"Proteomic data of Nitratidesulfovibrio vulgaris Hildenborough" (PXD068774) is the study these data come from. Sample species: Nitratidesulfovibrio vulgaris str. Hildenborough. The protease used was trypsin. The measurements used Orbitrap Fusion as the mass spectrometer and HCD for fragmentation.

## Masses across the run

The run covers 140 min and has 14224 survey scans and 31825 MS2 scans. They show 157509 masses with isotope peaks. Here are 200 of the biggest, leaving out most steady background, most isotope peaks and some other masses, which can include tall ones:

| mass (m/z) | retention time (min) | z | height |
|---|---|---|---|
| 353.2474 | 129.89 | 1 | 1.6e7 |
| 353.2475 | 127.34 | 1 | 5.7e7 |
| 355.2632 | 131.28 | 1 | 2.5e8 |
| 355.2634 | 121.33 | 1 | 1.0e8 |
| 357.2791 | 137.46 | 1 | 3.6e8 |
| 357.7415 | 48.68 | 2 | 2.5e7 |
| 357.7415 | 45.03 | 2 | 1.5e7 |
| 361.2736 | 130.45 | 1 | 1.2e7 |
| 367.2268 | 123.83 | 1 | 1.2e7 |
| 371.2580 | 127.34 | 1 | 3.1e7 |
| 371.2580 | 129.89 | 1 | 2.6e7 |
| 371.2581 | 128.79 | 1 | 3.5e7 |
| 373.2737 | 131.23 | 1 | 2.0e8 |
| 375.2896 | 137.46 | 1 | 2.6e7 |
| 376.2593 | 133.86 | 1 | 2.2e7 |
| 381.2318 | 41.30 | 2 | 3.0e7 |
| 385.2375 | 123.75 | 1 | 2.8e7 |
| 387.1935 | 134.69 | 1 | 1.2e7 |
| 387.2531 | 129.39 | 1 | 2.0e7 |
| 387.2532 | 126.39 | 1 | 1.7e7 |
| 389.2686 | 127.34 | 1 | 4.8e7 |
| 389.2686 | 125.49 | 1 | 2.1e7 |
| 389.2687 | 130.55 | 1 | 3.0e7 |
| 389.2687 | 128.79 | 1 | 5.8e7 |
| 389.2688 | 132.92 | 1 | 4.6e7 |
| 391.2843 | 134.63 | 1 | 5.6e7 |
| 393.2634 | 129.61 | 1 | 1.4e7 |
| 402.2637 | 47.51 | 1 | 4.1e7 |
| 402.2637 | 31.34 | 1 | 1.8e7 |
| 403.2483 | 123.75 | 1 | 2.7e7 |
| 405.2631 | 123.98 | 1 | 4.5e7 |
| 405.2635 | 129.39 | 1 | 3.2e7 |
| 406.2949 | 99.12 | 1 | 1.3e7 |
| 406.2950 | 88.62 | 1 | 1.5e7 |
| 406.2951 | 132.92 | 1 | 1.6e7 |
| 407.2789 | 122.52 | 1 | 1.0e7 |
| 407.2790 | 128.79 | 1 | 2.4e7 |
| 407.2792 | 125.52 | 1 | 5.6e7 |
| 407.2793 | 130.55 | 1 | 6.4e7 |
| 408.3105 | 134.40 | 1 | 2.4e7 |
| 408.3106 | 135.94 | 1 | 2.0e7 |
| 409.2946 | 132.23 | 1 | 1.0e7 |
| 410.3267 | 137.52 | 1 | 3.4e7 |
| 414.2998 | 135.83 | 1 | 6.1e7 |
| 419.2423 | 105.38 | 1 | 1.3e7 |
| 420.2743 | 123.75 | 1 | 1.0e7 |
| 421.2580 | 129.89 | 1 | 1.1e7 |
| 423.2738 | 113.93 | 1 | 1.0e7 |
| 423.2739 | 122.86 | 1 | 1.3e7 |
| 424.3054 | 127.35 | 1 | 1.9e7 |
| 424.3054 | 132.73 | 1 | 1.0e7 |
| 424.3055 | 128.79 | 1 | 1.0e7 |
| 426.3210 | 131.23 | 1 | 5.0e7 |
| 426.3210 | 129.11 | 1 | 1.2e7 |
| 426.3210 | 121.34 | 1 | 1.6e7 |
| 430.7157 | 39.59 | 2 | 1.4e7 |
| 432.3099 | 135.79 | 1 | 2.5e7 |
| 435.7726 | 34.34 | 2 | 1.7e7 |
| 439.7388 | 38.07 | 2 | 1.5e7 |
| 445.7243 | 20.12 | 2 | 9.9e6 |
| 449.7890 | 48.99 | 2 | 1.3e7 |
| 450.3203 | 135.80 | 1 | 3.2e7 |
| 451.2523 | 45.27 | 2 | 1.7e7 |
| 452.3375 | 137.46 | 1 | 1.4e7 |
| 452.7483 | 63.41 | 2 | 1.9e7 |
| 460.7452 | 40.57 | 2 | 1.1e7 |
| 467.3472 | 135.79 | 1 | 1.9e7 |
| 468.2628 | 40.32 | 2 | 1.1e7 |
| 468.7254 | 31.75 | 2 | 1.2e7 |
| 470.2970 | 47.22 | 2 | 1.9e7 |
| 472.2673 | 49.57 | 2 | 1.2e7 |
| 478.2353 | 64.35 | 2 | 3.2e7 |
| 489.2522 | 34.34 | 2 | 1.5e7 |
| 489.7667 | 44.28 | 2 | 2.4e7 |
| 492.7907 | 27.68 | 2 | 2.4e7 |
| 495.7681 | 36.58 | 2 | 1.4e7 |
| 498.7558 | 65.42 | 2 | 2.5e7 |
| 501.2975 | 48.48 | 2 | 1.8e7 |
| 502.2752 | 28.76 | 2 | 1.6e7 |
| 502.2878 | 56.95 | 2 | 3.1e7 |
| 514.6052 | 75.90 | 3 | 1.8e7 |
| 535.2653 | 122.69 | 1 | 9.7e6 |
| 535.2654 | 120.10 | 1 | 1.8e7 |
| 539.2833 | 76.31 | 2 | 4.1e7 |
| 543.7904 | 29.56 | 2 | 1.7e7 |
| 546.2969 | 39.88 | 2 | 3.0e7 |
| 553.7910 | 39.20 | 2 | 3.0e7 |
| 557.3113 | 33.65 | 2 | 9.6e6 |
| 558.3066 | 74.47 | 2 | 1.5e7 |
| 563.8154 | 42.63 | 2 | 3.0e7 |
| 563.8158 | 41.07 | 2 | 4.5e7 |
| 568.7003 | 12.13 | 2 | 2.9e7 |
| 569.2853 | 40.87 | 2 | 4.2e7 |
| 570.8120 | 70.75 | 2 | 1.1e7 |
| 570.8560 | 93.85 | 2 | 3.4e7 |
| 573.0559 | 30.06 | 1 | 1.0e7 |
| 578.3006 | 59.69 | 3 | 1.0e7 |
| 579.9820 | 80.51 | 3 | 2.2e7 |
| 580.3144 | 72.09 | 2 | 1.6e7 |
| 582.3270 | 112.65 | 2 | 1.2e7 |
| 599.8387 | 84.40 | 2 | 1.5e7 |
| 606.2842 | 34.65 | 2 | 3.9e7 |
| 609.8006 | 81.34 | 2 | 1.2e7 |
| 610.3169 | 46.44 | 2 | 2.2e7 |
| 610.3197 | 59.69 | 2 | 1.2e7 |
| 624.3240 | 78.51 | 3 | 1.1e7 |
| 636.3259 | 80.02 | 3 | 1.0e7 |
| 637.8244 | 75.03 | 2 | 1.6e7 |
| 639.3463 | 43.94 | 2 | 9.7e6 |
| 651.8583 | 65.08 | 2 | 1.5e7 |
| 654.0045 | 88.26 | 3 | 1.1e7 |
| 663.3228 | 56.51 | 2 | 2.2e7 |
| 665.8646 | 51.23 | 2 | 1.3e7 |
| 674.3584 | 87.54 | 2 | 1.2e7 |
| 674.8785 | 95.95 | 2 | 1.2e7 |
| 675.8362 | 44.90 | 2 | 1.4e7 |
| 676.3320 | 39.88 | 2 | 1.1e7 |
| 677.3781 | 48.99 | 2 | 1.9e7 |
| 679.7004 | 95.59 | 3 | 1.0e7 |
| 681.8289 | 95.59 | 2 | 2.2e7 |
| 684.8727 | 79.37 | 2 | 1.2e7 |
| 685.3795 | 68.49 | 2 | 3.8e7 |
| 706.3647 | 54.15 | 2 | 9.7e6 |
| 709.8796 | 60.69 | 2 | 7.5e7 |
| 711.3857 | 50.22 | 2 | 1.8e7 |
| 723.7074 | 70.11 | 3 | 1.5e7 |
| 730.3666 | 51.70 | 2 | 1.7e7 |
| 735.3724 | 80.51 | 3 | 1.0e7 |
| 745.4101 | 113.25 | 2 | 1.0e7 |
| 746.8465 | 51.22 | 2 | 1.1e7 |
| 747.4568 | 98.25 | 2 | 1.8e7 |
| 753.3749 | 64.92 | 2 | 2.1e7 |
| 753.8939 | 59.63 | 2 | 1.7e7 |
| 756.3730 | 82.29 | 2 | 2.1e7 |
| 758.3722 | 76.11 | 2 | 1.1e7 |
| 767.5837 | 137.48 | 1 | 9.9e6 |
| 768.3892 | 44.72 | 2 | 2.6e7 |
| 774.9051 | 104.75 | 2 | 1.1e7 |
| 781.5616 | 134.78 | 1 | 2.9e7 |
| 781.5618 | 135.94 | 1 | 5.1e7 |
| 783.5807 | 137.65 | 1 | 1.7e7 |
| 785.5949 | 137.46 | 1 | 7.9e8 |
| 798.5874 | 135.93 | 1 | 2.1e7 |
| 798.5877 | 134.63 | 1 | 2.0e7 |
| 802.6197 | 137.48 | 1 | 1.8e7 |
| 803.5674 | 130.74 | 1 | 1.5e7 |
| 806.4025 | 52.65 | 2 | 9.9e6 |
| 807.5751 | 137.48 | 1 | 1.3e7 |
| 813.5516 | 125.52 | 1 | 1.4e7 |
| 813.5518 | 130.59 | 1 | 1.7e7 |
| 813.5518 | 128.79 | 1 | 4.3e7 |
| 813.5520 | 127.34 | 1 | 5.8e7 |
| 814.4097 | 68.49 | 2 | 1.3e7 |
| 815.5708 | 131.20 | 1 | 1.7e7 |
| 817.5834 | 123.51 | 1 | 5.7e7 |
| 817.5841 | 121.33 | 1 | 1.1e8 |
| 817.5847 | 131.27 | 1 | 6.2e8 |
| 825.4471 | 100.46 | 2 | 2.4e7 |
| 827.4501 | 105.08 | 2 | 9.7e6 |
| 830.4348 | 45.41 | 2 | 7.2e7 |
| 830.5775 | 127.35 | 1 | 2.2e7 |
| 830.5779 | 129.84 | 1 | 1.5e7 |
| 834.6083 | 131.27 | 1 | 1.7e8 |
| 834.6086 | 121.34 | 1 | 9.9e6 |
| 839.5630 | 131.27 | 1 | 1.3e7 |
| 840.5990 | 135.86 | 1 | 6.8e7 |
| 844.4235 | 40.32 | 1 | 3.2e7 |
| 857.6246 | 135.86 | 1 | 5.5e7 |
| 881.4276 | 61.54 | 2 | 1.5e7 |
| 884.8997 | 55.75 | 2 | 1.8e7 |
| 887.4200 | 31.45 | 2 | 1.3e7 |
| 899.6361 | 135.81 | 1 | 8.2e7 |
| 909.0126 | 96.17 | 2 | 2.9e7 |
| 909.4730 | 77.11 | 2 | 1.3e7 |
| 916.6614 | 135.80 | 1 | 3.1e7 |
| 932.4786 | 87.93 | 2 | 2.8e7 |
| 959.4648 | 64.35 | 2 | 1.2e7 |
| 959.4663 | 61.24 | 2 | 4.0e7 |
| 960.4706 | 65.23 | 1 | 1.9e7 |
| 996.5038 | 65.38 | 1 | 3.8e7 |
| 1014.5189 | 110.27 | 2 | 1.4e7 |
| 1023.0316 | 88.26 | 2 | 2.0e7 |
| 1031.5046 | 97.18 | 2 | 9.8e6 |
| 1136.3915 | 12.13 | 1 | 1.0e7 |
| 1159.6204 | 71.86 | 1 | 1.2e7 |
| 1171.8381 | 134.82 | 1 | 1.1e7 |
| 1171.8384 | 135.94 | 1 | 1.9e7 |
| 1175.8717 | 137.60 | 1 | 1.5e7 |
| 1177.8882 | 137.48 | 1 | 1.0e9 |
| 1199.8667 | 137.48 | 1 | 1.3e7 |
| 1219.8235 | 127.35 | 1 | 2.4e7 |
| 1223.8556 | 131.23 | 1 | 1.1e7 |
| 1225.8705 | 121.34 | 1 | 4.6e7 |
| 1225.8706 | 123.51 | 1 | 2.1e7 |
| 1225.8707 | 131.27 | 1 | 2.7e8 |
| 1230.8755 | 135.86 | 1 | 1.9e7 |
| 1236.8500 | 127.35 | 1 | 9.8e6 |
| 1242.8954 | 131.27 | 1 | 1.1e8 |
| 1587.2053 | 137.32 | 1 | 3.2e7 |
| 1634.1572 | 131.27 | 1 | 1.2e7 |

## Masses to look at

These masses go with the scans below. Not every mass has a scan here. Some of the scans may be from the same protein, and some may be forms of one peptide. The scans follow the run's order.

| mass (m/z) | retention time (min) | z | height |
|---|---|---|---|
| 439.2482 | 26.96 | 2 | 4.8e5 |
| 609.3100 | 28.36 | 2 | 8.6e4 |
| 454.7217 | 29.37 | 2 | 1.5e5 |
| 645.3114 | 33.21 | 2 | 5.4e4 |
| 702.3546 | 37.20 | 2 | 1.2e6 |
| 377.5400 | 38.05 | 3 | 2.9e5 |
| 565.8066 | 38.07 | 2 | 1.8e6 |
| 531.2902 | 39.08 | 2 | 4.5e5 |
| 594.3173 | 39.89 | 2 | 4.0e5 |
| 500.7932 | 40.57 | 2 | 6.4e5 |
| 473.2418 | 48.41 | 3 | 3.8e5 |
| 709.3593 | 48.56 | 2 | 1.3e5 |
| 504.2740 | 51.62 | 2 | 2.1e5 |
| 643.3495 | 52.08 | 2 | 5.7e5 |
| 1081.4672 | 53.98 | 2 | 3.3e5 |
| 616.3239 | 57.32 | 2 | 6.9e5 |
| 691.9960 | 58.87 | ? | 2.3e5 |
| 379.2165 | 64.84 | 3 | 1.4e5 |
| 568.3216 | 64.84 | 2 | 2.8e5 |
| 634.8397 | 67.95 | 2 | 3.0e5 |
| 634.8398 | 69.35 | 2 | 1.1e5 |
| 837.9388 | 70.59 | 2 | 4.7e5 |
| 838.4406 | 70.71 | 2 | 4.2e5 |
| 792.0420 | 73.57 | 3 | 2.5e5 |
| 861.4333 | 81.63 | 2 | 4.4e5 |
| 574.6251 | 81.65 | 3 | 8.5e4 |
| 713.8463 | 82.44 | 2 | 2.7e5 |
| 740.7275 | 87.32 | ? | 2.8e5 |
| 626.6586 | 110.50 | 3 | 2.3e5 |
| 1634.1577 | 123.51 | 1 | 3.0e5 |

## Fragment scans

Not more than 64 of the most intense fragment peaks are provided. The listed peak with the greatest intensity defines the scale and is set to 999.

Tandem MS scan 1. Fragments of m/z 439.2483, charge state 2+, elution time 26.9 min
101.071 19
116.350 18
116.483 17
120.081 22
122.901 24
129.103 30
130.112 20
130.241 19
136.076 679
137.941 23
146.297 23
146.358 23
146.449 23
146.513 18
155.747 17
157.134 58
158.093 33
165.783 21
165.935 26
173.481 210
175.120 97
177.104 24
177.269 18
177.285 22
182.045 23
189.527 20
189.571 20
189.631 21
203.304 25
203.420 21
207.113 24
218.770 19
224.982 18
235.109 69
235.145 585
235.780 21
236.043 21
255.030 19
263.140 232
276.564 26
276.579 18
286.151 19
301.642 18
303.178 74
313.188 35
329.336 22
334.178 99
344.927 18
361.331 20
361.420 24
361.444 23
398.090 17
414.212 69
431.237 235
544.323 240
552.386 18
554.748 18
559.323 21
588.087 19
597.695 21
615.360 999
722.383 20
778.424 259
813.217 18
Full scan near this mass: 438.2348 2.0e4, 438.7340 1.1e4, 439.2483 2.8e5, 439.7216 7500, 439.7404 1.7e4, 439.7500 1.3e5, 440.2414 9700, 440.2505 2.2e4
Peak assignments:
y1: 175.120
y3: 303.178
y4: 431.237
y5: 544.323
y6: 615.360
y7: 778.424
b2: 263.140
b3: 334.178
y1-NH3: 158.093
y3-NH3: 286.151
y4-NH3: 414.212
a2: 235.145
internal YA-CO: 207.113
internal YA: 235.109
internal AIQ: 313.188
Q immonium: 101.071
Y immonium: 136.076
Ranking:
1. VYAIQAGR (secure)
From: Ribonuclease Y (rny, Q728D2)

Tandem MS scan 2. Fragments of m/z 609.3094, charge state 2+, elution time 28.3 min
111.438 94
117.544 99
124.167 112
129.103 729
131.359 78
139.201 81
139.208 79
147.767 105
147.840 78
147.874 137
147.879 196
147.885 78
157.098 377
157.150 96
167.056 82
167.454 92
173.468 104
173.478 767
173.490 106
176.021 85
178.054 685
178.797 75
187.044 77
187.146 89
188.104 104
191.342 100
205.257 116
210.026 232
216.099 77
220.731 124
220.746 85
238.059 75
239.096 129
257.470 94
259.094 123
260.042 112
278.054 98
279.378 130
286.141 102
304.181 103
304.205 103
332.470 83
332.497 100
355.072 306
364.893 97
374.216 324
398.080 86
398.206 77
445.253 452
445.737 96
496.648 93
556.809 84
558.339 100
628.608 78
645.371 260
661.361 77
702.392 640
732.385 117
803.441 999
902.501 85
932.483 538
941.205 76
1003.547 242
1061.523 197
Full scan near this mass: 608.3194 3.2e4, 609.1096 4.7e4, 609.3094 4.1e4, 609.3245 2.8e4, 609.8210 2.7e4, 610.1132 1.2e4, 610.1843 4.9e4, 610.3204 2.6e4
Peak assignments:
y4: 374.216
y5: 445.253
y6: 558.339
y7: 645.371
y8: 702.392
y9: 803.441
y10: 932.483
y11: 1061.523
b2: 157.098
b3: 286.141
a2: 129.103
internal EE: 259.094
Ranking:
1. GVEETGSLAGAAR (secure)
From: Molybdenum-binding protein, HTH domain (DVU_1561, Q72BS3)

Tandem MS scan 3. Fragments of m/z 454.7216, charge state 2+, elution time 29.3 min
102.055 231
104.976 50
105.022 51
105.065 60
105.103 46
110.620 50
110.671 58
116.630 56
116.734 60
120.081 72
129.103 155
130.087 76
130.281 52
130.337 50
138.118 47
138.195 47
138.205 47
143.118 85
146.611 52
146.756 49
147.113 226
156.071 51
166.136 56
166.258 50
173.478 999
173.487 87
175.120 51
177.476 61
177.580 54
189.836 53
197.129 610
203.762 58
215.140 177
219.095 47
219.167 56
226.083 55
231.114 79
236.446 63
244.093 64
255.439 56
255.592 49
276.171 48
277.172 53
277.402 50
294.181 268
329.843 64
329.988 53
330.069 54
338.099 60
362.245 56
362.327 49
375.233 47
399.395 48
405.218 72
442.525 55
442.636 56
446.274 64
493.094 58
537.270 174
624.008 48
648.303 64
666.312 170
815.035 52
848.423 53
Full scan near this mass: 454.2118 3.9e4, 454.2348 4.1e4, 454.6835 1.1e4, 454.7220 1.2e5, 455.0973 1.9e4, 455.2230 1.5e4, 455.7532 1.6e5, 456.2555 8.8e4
Peak assignments:
y1: 147.113
y2: 294.181
y4: 537.270
y5: 666.312
y1-H2O: 129.103
y1-NH3: 130.087
y2-H2O: 276.171
y3-H2O: 405.218
y5-H2O: 648.303
a1: 102.055
a2: 215.140
F immonium: 120.081
Ranking:
1. ELENEFK (favoured)
From: Ribonuclease Y (rny, Q728D2), if the peptide is right

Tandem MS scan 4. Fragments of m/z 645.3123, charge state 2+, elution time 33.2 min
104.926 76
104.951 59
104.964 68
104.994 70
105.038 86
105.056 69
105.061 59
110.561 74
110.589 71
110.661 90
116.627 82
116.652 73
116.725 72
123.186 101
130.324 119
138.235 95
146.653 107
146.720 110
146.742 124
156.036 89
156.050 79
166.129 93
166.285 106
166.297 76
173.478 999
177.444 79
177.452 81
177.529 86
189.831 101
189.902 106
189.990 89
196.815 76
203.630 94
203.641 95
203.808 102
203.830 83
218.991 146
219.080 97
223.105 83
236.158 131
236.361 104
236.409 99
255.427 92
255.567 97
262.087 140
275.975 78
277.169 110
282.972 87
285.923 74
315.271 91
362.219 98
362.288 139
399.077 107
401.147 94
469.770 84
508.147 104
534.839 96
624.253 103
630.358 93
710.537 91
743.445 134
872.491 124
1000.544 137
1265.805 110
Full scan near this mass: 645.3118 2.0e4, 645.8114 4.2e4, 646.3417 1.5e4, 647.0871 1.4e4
Peak assignments:
y5: 630.358
y6: 743.445
y7: 872.491
y8: 1000.544
a2: 262.087
Ranking:
1. C[+57.0215]EQELEVQVR (probable)
From: Ribonuclease Y (rny, Q728D2)

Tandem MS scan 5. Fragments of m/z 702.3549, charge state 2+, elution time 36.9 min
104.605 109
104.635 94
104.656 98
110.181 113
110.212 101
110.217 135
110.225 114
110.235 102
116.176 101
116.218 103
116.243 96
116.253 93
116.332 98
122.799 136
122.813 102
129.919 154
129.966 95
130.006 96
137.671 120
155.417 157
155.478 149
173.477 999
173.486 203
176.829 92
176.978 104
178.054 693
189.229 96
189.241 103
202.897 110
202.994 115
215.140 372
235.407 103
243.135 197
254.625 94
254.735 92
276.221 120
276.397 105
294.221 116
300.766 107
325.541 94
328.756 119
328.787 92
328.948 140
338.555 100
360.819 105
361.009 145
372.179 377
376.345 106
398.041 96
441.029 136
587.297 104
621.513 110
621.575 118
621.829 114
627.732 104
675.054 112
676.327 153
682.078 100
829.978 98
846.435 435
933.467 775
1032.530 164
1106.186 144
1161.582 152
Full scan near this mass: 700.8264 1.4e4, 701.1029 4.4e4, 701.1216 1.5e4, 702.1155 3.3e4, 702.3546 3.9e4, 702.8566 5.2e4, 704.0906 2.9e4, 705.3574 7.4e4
Peak assignments:
y6: 676.327
y8: 846.435
y9: 933.467
y10: 1032.530
y11: 1161.582
b2: 243.135
b3: 372.179
a2: 215.140
Ranking:
1. LEEVSGLTAEEAR (probable)
From: Ribonuclease Y (rny, Q728D2)

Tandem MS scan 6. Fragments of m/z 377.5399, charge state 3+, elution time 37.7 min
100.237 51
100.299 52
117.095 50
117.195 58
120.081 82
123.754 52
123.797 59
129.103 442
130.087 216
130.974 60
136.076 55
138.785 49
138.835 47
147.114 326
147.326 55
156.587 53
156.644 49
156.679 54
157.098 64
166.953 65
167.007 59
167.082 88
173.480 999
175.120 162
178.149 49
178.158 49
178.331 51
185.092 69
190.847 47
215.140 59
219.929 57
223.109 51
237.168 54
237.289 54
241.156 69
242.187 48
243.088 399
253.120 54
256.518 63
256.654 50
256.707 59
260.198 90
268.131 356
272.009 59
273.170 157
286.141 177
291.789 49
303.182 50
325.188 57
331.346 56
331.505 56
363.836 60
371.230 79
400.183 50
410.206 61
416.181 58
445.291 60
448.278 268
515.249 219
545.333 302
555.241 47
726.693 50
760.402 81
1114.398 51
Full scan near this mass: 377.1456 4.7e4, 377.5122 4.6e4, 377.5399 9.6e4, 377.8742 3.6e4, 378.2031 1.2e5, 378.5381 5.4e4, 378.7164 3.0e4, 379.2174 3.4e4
Peak assignments:
y1: 147.114
y2: 260.198
y4: 448.278
y5: 545.333
y5²⁺: 273.170
b5: 515.249
y1-H2O: 129.103
y1-NH3: 130.087
y2-H2O: 242.187
b3-H2O: 325.188
internal PST-H2O: 268.131
internal PST: 286.141
Ranking:
1. DKVDGAPSTLK (secure)
From: Large ribosomal subunit protein bL12 (rplL, Q727C8)

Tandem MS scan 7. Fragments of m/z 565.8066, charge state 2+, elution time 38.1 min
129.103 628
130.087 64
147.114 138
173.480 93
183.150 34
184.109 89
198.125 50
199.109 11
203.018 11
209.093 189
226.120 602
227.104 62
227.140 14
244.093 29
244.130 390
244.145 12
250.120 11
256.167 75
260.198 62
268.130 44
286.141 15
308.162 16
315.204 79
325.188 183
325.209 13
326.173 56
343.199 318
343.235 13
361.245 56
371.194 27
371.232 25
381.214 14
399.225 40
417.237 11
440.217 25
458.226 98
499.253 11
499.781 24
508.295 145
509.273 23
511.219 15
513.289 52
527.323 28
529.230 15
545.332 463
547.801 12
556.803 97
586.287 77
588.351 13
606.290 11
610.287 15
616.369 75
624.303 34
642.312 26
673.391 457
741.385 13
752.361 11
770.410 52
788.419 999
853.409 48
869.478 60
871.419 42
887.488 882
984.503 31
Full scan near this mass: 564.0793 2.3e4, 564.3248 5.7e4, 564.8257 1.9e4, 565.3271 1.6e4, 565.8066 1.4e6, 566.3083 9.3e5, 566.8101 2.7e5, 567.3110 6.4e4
The same neutral mass as scan 6, in a different charge state and at about the same time. The peaks in common include that scan's y1, y2 and y5.
Peak assignments:
y1: 147.114
y2: 260.198
y3: 361.245
y5: 545.332
y6: 616.369
y7: 673.391
y8: 788.419
y9: 887.488
y10²⁺: 508.295
b2: 244.130
b3: 343.199
b4: 458.226
b6: 586.287
b9: 871.419
b10: 984.503
y1-H2O: 129.103
y1-NH3: 130.087
y3-H2O: 343.235
y5-H2O: 527.323
y8-H2O: 770.410
y9-H2O: 869.478
y10-NH3²⁺: 499.781
b2-H2O: 226.120
b2-NH3: 227.104
b3-H2O: 325.188
b3-NH3: 326.173
b4-H2O: 440.217
b8-H2O: 752.361
b9-H2O: 853.409
a3: 315.204
prec-H2O²⁺: 556.803
internal DGA: 244.093
internal PST-H2O: 268.130
internal PST: 286.141
internal PSTL: 399.225
Ranking:
1. DKVDGAPSTLK (secure)
From: Large ribosomal subunit protein bL12 (rplL, Q727C8)

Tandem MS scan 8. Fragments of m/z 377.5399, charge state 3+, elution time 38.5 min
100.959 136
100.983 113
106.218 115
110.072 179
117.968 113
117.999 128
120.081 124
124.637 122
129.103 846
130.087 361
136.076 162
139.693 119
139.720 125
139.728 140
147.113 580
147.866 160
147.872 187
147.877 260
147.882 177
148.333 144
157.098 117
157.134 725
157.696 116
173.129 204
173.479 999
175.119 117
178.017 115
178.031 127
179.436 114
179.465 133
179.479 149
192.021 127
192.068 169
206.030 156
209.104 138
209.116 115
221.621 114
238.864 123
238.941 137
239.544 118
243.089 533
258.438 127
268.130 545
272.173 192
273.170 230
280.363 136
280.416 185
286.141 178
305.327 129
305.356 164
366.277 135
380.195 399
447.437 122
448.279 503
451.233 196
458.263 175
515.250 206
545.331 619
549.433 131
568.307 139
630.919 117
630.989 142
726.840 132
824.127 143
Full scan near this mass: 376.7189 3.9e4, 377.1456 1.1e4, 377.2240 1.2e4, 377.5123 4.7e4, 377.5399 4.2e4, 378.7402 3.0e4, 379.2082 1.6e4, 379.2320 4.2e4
Same precursor as scan 6. Recurring here: scan 6's b5, y1, y4, y5 and y5²⁺.
Peak assignments:
y1: 147.113
y4: 448.279
y5: 545.331
y5²⁺: 273.170
b5: 515.250
y1-H2O: 129.103
y1-NH3: 130.087
Ranking:
1. DKVDGAPSTLK (probable)
From: Large ribosomal subunit protein bL12 (rplL, Q727C8)

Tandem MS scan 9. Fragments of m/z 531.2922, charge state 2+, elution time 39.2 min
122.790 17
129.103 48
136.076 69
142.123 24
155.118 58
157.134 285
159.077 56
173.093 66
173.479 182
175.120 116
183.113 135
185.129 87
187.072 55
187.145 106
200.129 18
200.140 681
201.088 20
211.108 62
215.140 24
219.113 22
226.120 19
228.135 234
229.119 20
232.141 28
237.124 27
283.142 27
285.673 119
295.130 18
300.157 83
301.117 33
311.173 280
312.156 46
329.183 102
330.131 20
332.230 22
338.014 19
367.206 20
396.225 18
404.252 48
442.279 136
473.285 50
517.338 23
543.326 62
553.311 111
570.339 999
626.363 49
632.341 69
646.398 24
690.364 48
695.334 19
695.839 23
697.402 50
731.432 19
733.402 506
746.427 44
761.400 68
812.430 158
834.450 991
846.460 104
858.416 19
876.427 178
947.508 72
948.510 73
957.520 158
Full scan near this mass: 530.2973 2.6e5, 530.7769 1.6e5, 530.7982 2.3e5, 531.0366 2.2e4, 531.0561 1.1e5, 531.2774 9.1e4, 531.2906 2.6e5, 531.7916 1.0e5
Peak assignments:
y1: 175.120
y4: 473.285
y5: 570.339
y5²⁺: 285.673
y6: 733.402
y6²⁺: 367.206
y7: 834.450
b2: 228.135
b3: 329.183
y5-NH3: 553.311
b2-NH3: 211.108
b3-H2O: 311.173
b3-NH3: 312.156
a2: 200.140
internal LT-CO: 187.145
internal LT: 215.140
internal PGQ: 283.142
internal PGQI: 396.225
Y immonium: 136.076
Ranking:
1. NLTYPGQIR (probable)
From: Ribonuclease Y (rny, Q728D2)
Likely interfering peptide: AIDAM[+15.9949]TPIGR/2 at m/z 530.78, with b2 185.129, y2 232.141, b3 300.157, y4 442.279, y5 543.326, y6 690.364, y7 761.400, y8 876.427

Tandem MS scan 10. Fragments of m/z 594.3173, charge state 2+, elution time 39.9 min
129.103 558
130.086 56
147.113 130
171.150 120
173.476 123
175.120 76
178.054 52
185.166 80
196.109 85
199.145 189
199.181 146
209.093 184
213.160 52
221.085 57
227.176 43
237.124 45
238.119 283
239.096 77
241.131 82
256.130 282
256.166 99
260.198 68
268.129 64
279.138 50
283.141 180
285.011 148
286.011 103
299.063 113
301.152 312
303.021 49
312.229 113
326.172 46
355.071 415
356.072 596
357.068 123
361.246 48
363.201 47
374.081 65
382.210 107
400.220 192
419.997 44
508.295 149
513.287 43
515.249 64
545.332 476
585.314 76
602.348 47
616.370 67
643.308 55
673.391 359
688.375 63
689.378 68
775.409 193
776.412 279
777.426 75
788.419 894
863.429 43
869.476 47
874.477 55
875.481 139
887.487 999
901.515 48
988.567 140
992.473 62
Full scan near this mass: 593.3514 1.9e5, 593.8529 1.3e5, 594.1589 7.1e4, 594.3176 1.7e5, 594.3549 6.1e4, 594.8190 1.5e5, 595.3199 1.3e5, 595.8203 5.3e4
Against scan 7, this peptide measures about 57.02 Da heavier. Shared peaks include that scan's y2, y3, y5, y6, y7, y8, y9 and y10²⁺. Shifted by that mass: that scan's b2 to 301.152, b3 to 400.220, b4 to 515.249, b6 to 643.308.
Peak assignments:
y1: 147.113
y2: 260.198
y3: 361.246
y5: 545.332
y6: 616.370
y7: 673.391
y8: 788.419
y9: 887.487
y10²⁺: 508.295
b2: 301.152
b3: 400.220
b4: 515.249
b6: 643.308
y1-H2O: 129.103
y1-NH3: 130.086
y9-H2O: 869.476
b2-H2O: 283.141
b3-H2O: 382.210
prec-H2O²⁺: 585.314
internal APS-H2O: 238.119
internal APS: 256.130
Ranking:
1. [+57.0215]-DKVDGAPSTLK (favoured)
2. D[+57.0215]KVDGAPSTLK (outside chance)
From: Large ribosomal subunit protein bL12 (rplL, Q727C8)

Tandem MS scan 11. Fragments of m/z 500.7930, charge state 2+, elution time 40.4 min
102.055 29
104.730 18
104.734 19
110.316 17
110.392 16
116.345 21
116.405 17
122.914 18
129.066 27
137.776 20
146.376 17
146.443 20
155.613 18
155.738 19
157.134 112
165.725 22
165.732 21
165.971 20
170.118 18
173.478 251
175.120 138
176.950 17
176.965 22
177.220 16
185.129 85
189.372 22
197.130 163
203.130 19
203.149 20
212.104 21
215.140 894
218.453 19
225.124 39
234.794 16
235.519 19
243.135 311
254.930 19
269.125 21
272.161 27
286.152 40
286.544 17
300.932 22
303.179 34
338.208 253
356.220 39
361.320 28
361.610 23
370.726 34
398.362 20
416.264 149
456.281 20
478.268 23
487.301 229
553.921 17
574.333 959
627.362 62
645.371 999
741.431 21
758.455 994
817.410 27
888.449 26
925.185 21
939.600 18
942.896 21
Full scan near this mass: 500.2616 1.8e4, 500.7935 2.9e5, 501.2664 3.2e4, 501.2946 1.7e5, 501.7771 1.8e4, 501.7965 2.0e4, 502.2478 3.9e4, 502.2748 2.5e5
Peak assignments:
y1: 175.120
y2: 303.179
y3: 416.264
y4: 487.301
y5: 574.333
y6: 645.371
y7: 758.455
b2: 243.135
b3: 356.220
y2-NH3: 286.152
y6-H2O: 627.362
y7-NH3: 741.431
y7-H2O²⁺: 370.726
b2-H2O: 225.124
b3-H2O: 338.208
a1: 102.055
a2: 215.140
internal LA-CO: 157.134
internal LA: 185.129
internal LAS: 272.161
Ranking:
1. EILASAIQR (secure)
From: Ribonuclease Y (rny, Q728D2)

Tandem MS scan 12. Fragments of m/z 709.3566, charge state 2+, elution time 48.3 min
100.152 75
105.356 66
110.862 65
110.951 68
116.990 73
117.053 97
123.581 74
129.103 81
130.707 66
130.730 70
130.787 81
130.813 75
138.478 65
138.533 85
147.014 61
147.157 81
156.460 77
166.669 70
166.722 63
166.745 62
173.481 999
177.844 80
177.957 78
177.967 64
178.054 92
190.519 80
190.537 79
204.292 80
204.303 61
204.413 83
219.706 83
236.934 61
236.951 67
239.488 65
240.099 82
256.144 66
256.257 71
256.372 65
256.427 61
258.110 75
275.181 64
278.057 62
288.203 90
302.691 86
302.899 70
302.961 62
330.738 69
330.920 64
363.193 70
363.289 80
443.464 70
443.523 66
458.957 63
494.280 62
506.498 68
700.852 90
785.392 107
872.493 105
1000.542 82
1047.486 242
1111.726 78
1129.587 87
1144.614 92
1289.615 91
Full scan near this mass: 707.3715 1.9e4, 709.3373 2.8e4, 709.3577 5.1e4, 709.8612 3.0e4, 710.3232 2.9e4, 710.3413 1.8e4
Peak assignments:
y7: 872.493
y8: 1000.542
y9: 1129.587
y10: 1289.615
prec-NH3²⁺: 700.852
Ranking:
1. KC[+57.0215]EQELEVQVR (probable)
From: Ribonuclease Y (rny, Q728D2)

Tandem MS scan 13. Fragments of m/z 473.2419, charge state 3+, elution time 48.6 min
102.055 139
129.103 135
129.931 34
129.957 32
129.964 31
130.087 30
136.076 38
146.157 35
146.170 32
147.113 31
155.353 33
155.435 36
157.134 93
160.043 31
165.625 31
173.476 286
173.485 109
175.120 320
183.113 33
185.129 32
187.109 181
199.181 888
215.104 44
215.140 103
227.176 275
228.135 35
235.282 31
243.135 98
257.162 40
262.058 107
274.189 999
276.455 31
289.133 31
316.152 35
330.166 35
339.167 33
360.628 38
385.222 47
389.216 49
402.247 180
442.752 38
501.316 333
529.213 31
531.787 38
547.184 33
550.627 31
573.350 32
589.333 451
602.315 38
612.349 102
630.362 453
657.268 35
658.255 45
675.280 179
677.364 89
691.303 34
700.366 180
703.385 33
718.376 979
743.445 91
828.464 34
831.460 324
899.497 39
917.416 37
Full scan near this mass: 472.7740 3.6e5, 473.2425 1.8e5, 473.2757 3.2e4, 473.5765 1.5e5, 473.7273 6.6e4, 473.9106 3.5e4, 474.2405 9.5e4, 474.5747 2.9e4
Peak assignments:
y1: 175.120
y2: 274.189
y3: 402.247
y4: 501.316
y5: 630.362
y6: 743.445
b2: 289.133
b5: 675.280
b7: 917.416
y2-NH3: 257.162
y3-NH3: 385.222
y5-H2O: 612.349
b4-NH3: 529.213
b5-H2O: 657.268
b5-NH3: 658.255
internal C[+57.0215]EQE: 547.184
E immonium: 102.055
Ranking:
1. KC[+57.0215]EQELEVQVR (secure)
From: Ribonuclease Y (rny, Q728D2)
Likely interfering peptide: LLESLDVR/2 at m/z 472.77, with b2 227.176, y3 389.216, y5 589.333, y6 718.376, y7 831.460

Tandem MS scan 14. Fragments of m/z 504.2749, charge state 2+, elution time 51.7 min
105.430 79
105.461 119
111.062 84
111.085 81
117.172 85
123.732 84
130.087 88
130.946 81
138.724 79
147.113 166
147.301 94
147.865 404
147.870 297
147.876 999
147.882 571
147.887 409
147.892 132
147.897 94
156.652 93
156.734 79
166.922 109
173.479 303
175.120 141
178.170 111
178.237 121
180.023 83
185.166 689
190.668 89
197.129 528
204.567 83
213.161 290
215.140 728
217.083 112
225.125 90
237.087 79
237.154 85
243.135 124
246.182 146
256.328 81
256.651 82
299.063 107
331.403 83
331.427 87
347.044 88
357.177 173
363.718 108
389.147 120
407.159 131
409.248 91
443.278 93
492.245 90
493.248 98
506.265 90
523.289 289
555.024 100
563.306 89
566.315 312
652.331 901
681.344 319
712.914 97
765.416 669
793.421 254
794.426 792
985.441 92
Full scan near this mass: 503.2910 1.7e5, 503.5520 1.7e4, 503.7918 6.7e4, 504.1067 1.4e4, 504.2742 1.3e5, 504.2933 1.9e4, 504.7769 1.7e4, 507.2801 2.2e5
Peak assignments:
y1: 147.113
y2: 246.182
y3: 409.248
y4: 523.289
y5: 652.331
y6: 765.416
b2: 243.135
y1-NH3: 130.087
y4-NH3: 506.265
b2-H2O: 225.125
a2: 215.140
internal LEN: 357.177
internal ENY-H2O: 389.147
internal ENY: 407.159
Ranking:
1. ELLENYVK (secure)
From: Ribonuclease Y (rny, Q728D2)

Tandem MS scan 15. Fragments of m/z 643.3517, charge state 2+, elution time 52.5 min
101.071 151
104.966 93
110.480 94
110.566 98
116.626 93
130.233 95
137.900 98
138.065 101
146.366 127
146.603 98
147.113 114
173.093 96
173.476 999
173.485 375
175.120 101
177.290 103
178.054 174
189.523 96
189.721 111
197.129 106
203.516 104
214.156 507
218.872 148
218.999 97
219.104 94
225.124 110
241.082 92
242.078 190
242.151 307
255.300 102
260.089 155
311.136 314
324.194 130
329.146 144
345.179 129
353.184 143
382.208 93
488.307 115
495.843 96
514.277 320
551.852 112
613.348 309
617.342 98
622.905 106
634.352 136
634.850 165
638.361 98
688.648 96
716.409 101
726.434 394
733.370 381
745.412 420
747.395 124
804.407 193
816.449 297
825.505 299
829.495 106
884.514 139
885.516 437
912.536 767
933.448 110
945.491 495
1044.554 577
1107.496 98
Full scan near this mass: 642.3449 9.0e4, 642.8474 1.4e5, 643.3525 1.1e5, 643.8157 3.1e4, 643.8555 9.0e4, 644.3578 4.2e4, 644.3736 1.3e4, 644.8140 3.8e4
Peak assignments:
y1: 147.113
y4: 488.307
y5: 617.342
y7: 745.412
y8: 816.449
y9: 945.491
y10: 1044.554
b2: 242.151
y10-NH3²⁺: 514.277
b2-NH3: 225.124
b3-NH3: 324.194
a1: 101.071
a2: 214.156
prec-H2O²⁺: 634.352
prec-NH3²⁺: 634.850
internal EAGA: 329.146
Ranking:
1. QLVEAGAEVEIK (secure)
From: Large ribosomal subunit protein bL12 (rplL, Q727C8)

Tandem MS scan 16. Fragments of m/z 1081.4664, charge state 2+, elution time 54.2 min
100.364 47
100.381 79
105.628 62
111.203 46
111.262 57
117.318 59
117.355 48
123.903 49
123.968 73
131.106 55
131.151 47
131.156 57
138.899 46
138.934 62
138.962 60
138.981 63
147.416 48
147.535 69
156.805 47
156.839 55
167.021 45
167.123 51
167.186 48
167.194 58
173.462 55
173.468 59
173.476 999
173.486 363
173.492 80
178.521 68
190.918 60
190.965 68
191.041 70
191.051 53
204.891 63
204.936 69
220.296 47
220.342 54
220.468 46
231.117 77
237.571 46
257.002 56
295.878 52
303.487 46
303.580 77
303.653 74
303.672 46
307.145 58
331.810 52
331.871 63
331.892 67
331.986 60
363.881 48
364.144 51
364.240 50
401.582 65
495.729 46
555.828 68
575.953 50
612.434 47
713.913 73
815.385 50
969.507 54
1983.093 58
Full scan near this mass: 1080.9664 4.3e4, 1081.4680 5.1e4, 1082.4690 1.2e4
Peak assignments:
y2: 307.145
y6: 815.385
b2: 231.117
Ranking:
1. VMVNSENVDDDQTYMLC[+57.0215]K with an M+1 precursor (uncertain)
From: Ribonuclease Y (rny, Q728D2), if the peptide is right

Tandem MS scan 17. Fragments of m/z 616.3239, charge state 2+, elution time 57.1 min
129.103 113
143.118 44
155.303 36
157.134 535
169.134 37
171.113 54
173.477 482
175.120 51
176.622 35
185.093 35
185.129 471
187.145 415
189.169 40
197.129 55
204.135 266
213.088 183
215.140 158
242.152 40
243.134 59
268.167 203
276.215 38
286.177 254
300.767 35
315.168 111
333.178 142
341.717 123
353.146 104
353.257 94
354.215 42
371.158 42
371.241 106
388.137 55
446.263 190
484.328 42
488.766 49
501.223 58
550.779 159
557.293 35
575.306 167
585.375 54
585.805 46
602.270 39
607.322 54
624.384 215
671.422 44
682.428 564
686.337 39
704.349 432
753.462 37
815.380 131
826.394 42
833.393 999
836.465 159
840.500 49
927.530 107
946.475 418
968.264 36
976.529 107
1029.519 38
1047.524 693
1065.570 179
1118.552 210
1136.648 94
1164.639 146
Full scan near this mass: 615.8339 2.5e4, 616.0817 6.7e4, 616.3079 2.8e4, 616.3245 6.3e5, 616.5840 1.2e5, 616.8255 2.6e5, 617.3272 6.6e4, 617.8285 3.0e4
Peak assignments:
y2: 204.135
y3: 333.178
y4: 446.263
y5: 575.306
y6: 704.349
y7: 833.393
y8: 946.475
y9: 1047.524
y10: 1118.552
b2: 185.129
b3: 286.177
y1-H2O: 129.103
y3-H2O: 315.168
y5-H2O: 557.293
y6-H2O: 686.337
y7-H2O: 815.380
y9-H2O: 1029.519
y10-H2O²⁺: 550.779
b3-H2O: 268.167
a2: 157.134
prec-H2O²⁺: 607.322
internal TL-CO: 187.145
internal TL-H2O: 197.129
internal TL: 215.140
internal LE: 243.134
internal EEE: 388.137
internal LEEE: 501.223
Ranking:
1. LATLEEELEGK (secure)
From: Ribonuclease Y (rny, Q728D2)
Likely interfering peptide: VVRPATPDASAVPDGTSSAPTLPVR/4 at m/z 616.08, with y1 175.120, y3 371.241, y4 484.328, y5 585.375, b6 624.384, y6 682.428, y7 753.462, b8 836.465, y8 840.500, y9 927.530, b11 1065.570, b12 1164.639

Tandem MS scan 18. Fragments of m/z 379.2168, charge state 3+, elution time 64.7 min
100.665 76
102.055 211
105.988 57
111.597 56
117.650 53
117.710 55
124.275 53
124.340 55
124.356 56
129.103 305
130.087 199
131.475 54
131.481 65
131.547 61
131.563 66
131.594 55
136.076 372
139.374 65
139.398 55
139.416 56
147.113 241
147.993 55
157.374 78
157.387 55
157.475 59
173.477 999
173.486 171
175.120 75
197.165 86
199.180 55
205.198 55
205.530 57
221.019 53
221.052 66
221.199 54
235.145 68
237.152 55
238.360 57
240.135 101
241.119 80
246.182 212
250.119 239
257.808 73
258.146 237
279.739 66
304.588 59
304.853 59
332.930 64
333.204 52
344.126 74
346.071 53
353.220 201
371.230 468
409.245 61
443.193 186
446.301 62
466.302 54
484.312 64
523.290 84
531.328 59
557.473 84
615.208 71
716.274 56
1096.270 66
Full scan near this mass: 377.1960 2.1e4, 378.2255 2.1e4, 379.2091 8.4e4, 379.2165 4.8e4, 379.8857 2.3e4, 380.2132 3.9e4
Relative to scan 14, this peptide measures about 128.09 Da heavier. Shared peaks include that scan's y1, y2, y3 and y4. Moved by the same mass: that scan's b2 to 371.230 (b3 here).
Peak assignments:
y1: 147.113
y2: 246.182
y3: 409.245
y4: 523.290
b2: 258.146
b3: 371.230
b4: 484.312
y1-H2O: 129.103
y1-NH3: 130.087
b2-H2O: 240.135
b2-NH3: 241.119
b3-H2O: 353.220
b4-H2O: 466.302
E immonium: 102.055
Y immonium: 136.076
Ranking:
1. KELLENYVK (secure)
From: Ribonuclease Y (rny, Q728D2)

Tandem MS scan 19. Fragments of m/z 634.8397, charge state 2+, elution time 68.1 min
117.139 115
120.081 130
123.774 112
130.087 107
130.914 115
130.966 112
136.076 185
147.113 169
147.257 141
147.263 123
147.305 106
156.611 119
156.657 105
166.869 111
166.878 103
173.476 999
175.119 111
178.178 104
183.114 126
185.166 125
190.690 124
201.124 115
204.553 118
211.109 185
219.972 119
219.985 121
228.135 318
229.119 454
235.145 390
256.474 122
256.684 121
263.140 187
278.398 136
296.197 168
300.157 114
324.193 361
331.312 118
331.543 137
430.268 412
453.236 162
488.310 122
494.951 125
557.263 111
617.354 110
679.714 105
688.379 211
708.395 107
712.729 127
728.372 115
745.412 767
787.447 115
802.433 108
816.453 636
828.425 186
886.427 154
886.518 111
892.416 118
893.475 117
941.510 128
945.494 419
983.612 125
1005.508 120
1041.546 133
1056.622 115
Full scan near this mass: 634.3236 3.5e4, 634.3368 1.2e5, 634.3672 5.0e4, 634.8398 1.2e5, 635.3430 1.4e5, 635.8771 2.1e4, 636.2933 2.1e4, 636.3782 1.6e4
Compared with scan 15, this peptide measures about 17.02 Da lighter. Recurring here: that scan's y1, y4, y5, y7, y8 and y9.
Peak assignments:
y1: 147.113
y4: 488.310
y5: 617.354
y7: 745.412
y8: 816.453
y9: 945.494
b3: 324.193
b4: 453.236
y1-NH3: 130.087
a3: 296.197
internal VEA: 300.157
Ranking:
1. [-17.0265]-QLVEAGAEVEIK (secure)
From: Large ribosomal subunit protein bL12 (rplL, Q727C8)

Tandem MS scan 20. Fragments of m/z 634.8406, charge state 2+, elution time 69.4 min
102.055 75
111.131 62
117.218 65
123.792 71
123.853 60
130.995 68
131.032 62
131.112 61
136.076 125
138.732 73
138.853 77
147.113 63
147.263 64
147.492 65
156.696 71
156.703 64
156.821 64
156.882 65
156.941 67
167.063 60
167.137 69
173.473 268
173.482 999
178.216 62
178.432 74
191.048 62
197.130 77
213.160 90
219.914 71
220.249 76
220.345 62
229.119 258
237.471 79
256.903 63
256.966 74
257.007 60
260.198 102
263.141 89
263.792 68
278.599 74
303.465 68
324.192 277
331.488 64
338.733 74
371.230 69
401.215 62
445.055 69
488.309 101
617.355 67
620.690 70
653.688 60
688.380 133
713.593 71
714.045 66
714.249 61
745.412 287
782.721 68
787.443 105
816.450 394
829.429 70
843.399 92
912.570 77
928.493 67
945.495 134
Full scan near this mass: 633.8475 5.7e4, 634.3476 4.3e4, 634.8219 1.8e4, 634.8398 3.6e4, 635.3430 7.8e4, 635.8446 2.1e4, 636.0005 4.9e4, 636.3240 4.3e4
The same precursor as scan 19. Recurring here: that scan's b3, y1, y4, y5, y7, y8 and y9.
Peak assignments:
y1: 147.113
y2: 260.198
y4: 488.309
y5: 617.355
y7: 745.412
y8: 816.450
y9: 945.495
b3: 324.192
y3-H2O: 371.230
a2: 197.130
E immonium: 102.055
Ranking:
1. [-17.0265]-QLVEAGAEVEIK (secure)
From: Large ribosomal subunit protein bL12 (rplL, Q727C8)

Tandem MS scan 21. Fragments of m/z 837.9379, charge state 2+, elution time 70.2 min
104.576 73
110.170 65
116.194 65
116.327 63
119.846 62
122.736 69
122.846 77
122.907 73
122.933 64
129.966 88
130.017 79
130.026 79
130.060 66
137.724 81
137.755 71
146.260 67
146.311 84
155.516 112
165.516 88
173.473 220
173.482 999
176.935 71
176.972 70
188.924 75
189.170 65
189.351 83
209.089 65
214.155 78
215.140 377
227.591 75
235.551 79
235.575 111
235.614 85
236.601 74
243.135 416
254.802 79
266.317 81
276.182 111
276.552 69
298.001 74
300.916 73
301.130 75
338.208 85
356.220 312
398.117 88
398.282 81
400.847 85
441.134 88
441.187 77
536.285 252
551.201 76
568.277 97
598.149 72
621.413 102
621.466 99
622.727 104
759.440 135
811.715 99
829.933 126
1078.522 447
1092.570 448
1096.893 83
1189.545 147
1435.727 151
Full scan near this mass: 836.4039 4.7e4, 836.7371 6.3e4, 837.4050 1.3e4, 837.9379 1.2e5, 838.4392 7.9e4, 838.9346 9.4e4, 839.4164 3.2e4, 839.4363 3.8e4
Peak assignments:
y4: 536.285
y9: 1078.522
b2: 243.135
b3: 356.220
y10-NH3: 1189.545
b3-H2O: 338.208
a2: 215.140
Ranking:
1. EILLQGQDEIFNQK (favoured)
From: Ribonuclease Y (rny, Q728D2), if the peptide is right

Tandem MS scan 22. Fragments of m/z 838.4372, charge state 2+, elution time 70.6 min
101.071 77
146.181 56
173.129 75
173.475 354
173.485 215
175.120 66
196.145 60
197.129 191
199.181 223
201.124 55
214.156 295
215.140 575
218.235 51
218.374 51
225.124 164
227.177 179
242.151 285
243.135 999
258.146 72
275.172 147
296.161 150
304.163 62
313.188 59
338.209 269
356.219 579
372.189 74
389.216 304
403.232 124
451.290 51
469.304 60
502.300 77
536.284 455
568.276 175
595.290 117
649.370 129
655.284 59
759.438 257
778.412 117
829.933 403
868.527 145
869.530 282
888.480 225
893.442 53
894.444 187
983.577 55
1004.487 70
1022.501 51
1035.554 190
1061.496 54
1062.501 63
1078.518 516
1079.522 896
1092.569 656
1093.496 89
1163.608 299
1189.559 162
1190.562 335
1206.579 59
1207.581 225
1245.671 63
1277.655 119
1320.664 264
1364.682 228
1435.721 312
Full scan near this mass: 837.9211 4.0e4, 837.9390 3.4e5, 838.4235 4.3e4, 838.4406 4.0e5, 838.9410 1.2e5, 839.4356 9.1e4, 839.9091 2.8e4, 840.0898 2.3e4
Peak assignments:
y2: 275.172
y3: 389.216
y4: 536.284
y5: 649.370
y6: 778.412
y7: 893.442
y9: 1078.518
y10: 1206.579
b2: 243.135
b3: 356.219
b4: 469.304
y2-NH3: 258.146
y3-NH3: 372.189
y9-NH3: 1061.496
y10-NH3: 1189.559
b2-H2O: 225.124
b3-H2O: 338.209
b4-H2O: 451.290
a2: 215.140
Q immonium: 101.071
y7 13C: 894.444
y9-NH3 13C: 1062.501
y9 13C: 1079.522
y10-NH3 13C: 1190.562
y10 13C: 1207.581
Ranking:
1. EILLQGQDEIFNQK with an M+1 precursor (probable)
2. EILLQ[+0.9840]GQDEIFNQK (outside chance)
From: Ribonuclease Y (rny, Q728D2)

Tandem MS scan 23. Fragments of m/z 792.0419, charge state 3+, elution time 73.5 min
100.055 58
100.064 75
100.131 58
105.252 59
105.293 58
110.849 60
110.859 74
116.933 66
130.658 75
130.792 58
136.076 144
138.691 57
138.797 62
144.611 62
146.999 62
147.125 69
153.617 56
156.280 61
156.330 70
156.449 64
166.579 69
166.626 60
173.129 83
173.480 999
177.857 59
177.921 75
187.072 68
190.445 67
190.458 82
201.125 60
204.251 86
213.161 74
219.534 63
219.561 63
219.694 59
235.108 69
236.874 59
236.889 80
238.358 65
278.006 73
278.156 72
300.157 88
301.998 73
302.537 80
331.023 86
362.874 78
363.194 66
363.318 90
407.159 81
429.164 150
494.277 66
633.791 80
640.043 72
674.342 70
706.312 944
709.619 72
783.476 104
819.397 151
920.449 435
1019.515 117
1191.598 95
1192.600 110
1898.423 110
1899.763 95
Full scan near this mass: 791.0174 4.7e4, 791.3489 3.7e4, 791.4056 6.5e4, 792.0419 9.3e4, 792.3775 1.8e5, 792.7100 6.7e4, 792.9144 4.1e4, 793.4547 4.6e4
Peak assignments:
y2: 278.156
y6: 706.312
y7: 819.397
y8: 920.449
y9: 1019.515
y11: 1191.598
b2: 235.108
b4: 407.159
internal PSED: 429.164
Y immonium: 136.076
y11 13C: 1192.600
Ranking:
1. YAGDYVGEQTVTAVTLPSEDMK (probable)
From: Ribonuclease Y (rny, Q728D2)

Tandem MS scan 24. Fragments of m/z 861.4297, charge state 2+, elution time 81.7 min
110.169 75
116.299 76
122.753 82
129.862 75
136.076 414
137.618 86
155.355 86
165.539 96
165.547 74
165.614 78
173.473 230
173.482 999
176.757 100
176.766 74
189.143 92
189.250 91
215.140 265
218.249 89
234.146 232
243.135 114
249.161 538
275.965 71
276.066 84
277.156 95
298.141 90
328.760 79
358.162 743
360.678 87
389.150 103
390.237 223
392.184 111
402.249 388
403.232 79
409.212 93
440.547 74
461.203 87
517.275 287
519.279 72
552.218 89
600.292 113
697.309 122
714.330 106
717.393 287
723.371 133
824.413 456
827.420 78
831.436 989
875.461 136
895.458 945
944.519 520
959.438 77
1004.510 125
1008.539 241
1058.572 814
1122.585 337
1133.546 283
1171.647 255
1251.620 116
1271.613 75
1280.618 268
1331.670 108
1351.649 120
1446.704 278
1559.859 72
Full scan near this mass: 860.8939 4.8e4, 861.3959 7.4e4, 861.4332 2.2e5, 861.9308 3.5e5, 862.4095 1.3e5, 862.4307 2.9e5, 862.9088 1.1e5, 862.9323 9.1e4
Peak assignments:
y2: 234.146
y4: 390.237
y5: 519.279
y7: 723.371
y8: 824.413
y9: 895.458
y10: 1008.539
y11: 1122.585
y12: 1251.620
b2: 243.135
b3: 358.162
b5: 600.292
b6: 714.330
b7: 827.420
b6-NH3: 697.309
a2: 215.140
Ranking:
1. LEDLENIATGFEGVSK (secure)
From: Ribonuclease Y (rny, Q728D2)
Likely interfering peptide: YLDC[+57.0215]LNINSIDLNR/2 at m/z 861.93, with b2 277.156, b3 392.184, y3 402.249, y4 517.275, b4 552.218, y6 717.393, y7 831.436, y8 944.519, y10 1171.647, y11 1331.670, y12 1446.704

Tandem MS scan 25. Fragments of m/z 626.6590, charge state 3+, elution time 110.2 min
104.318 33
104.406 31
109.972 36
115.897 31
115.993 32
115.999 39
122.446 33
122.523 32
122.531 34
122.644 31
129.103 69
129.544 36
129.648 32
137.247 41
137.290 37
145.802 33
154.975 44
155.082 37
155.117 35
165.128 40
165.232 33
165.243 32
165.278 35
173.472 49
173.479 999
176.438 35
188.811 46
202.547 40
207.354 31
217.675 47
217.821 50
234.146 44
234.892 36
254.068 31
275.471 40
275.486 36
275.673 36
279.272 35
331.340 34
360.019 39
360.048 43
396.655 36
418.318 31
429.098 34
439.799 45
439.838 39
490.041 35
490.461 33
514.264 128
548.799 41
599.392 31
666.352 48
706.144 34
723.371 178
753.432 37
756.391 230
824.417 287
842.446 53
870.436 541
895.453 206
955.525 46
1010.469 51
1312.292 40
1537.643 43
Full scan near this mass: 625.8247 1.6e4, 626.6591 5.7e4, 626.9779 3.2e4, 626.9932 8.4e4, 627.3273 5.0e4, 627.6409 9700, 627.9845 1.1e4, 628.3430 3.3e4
Compared with scan 24, the neutral mass is about 156.11 Da heavier. The peaks in common include scan 24's y2, y7, y8 and y9. Moved by the same mass: scan 24's b3 to 514.264 (b4 here), b5 to 756.391 (b6 here), b6 to 870.436 (b7 here).
Peak assignments:
y2: 234.146
y6: 666.352
y7: 723.371
y8: 824.417
y9: 895.453
b4: 514.264
b6: 756.391
b7: 870.436
y1-H2O: 129.103
a7: 842.446
Ranking:
1. RLEDLENIATGFEGVSK (secure)
From: Ribonuclease Y (rny, Q728D2)

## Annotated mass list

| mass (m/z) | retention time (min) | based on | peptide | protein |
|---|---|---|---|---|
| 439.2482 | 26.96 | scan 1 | VYAIQAGR | rny |
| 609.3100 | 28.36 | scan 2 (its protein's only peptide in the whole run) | GVEETGSLAGAAR | Molybdenum-binding protein, HTH domain (Q72BS3) (rests on one peptide) |
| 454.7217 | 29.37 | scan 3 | ELENEFK (uncertain) | rny, if the peptide is right |
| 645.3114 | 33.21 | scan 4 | C[+57.0215]EQELEVQVR | rny |
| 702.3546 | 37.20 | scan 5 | LEEVSGLTAEEAR | rny |
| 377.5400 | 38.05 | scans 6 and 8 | DKVDGAPSTLK | rplL |
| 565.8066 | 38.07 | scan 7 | DKVDGAPSTLK | rplL |
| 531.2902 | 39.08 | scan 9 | NLTYPGQIR | rny |
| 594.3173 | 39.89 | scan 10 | [+57.0215]-DKVDGAPSTLK (site uncertain) | rplL |
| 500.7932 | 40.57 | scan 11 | EILASAIQR | rny |
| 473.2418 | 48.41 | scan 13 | KC[+57.0215]EQELEVQVR | rny |
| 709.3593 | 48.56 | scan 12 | KC[+57.0215]EQELEVQVR | rny |
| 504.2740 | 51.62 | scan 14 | ELLENYVK | rny |
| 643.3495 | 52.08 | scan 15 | QLVEAGAEVEIK | rplL |
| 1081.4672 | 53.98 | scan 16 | VMVNSENVDDDQTYMLC[+57.0215]K with an M+1 precursor (uncertain) | rny, if the peptide is right |
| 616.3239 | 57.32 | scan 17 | LATLEEELEGK | rny |
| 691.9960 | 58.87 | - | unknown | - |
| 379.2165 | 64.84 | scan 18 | KELLENYVK | rny |
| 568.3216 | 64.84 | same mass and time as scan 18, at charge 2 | KELLENYVK | rny |
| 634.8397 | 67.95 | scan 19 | [-17.0265]-QLVEAGAEVEIK | rplL |
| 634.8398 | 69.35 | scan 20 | [-17.0265]-QLVEAGAEVEIK | rplL |
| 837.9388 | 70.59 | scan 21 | EILLQGQDEIFNQK (uncertain) | rny, if the peptide is right |
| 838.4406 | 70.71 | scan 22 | EILLQGQDEIFNQK with an M+1 precursor | rny |
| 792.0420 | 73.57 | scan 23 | YAGDYVGEQTVTAVTLPSEDMK | rny |
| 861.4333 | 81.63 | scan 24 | LEDLENIATGFEGVSK | rny |
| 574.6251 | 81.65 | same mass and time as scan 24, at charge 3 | LEDLENIATGFEGVSK | rny |
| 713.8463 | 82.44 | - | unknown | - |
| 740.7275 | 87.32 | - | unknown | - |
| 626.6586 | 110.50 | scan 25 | RLEDLENIATGFEGVSK | rny |
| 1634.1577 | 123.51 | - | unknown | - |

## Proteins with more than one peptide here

- Scans 1, 4, 5, 9, 11, 12, 13, 14, 17, 18, 22, 23, 24 and 25: 13 peptides of Ribonuclease Y (rny, Q728D2). These scans cover residues 56-69, 125-135, 143-155, 191-221, 289-299, 434-467 and 497-505 of its 519 residues. Scans 3, 16 and 21 may belong here too.
- Scans 6, 7, 8, 10, 15, 19 and 20: 2 peptides of Large ribosomal subunit protein bL12 (rplL, Q727C8). These scans cover residues 92-102 and 116-127 of its 127 residues.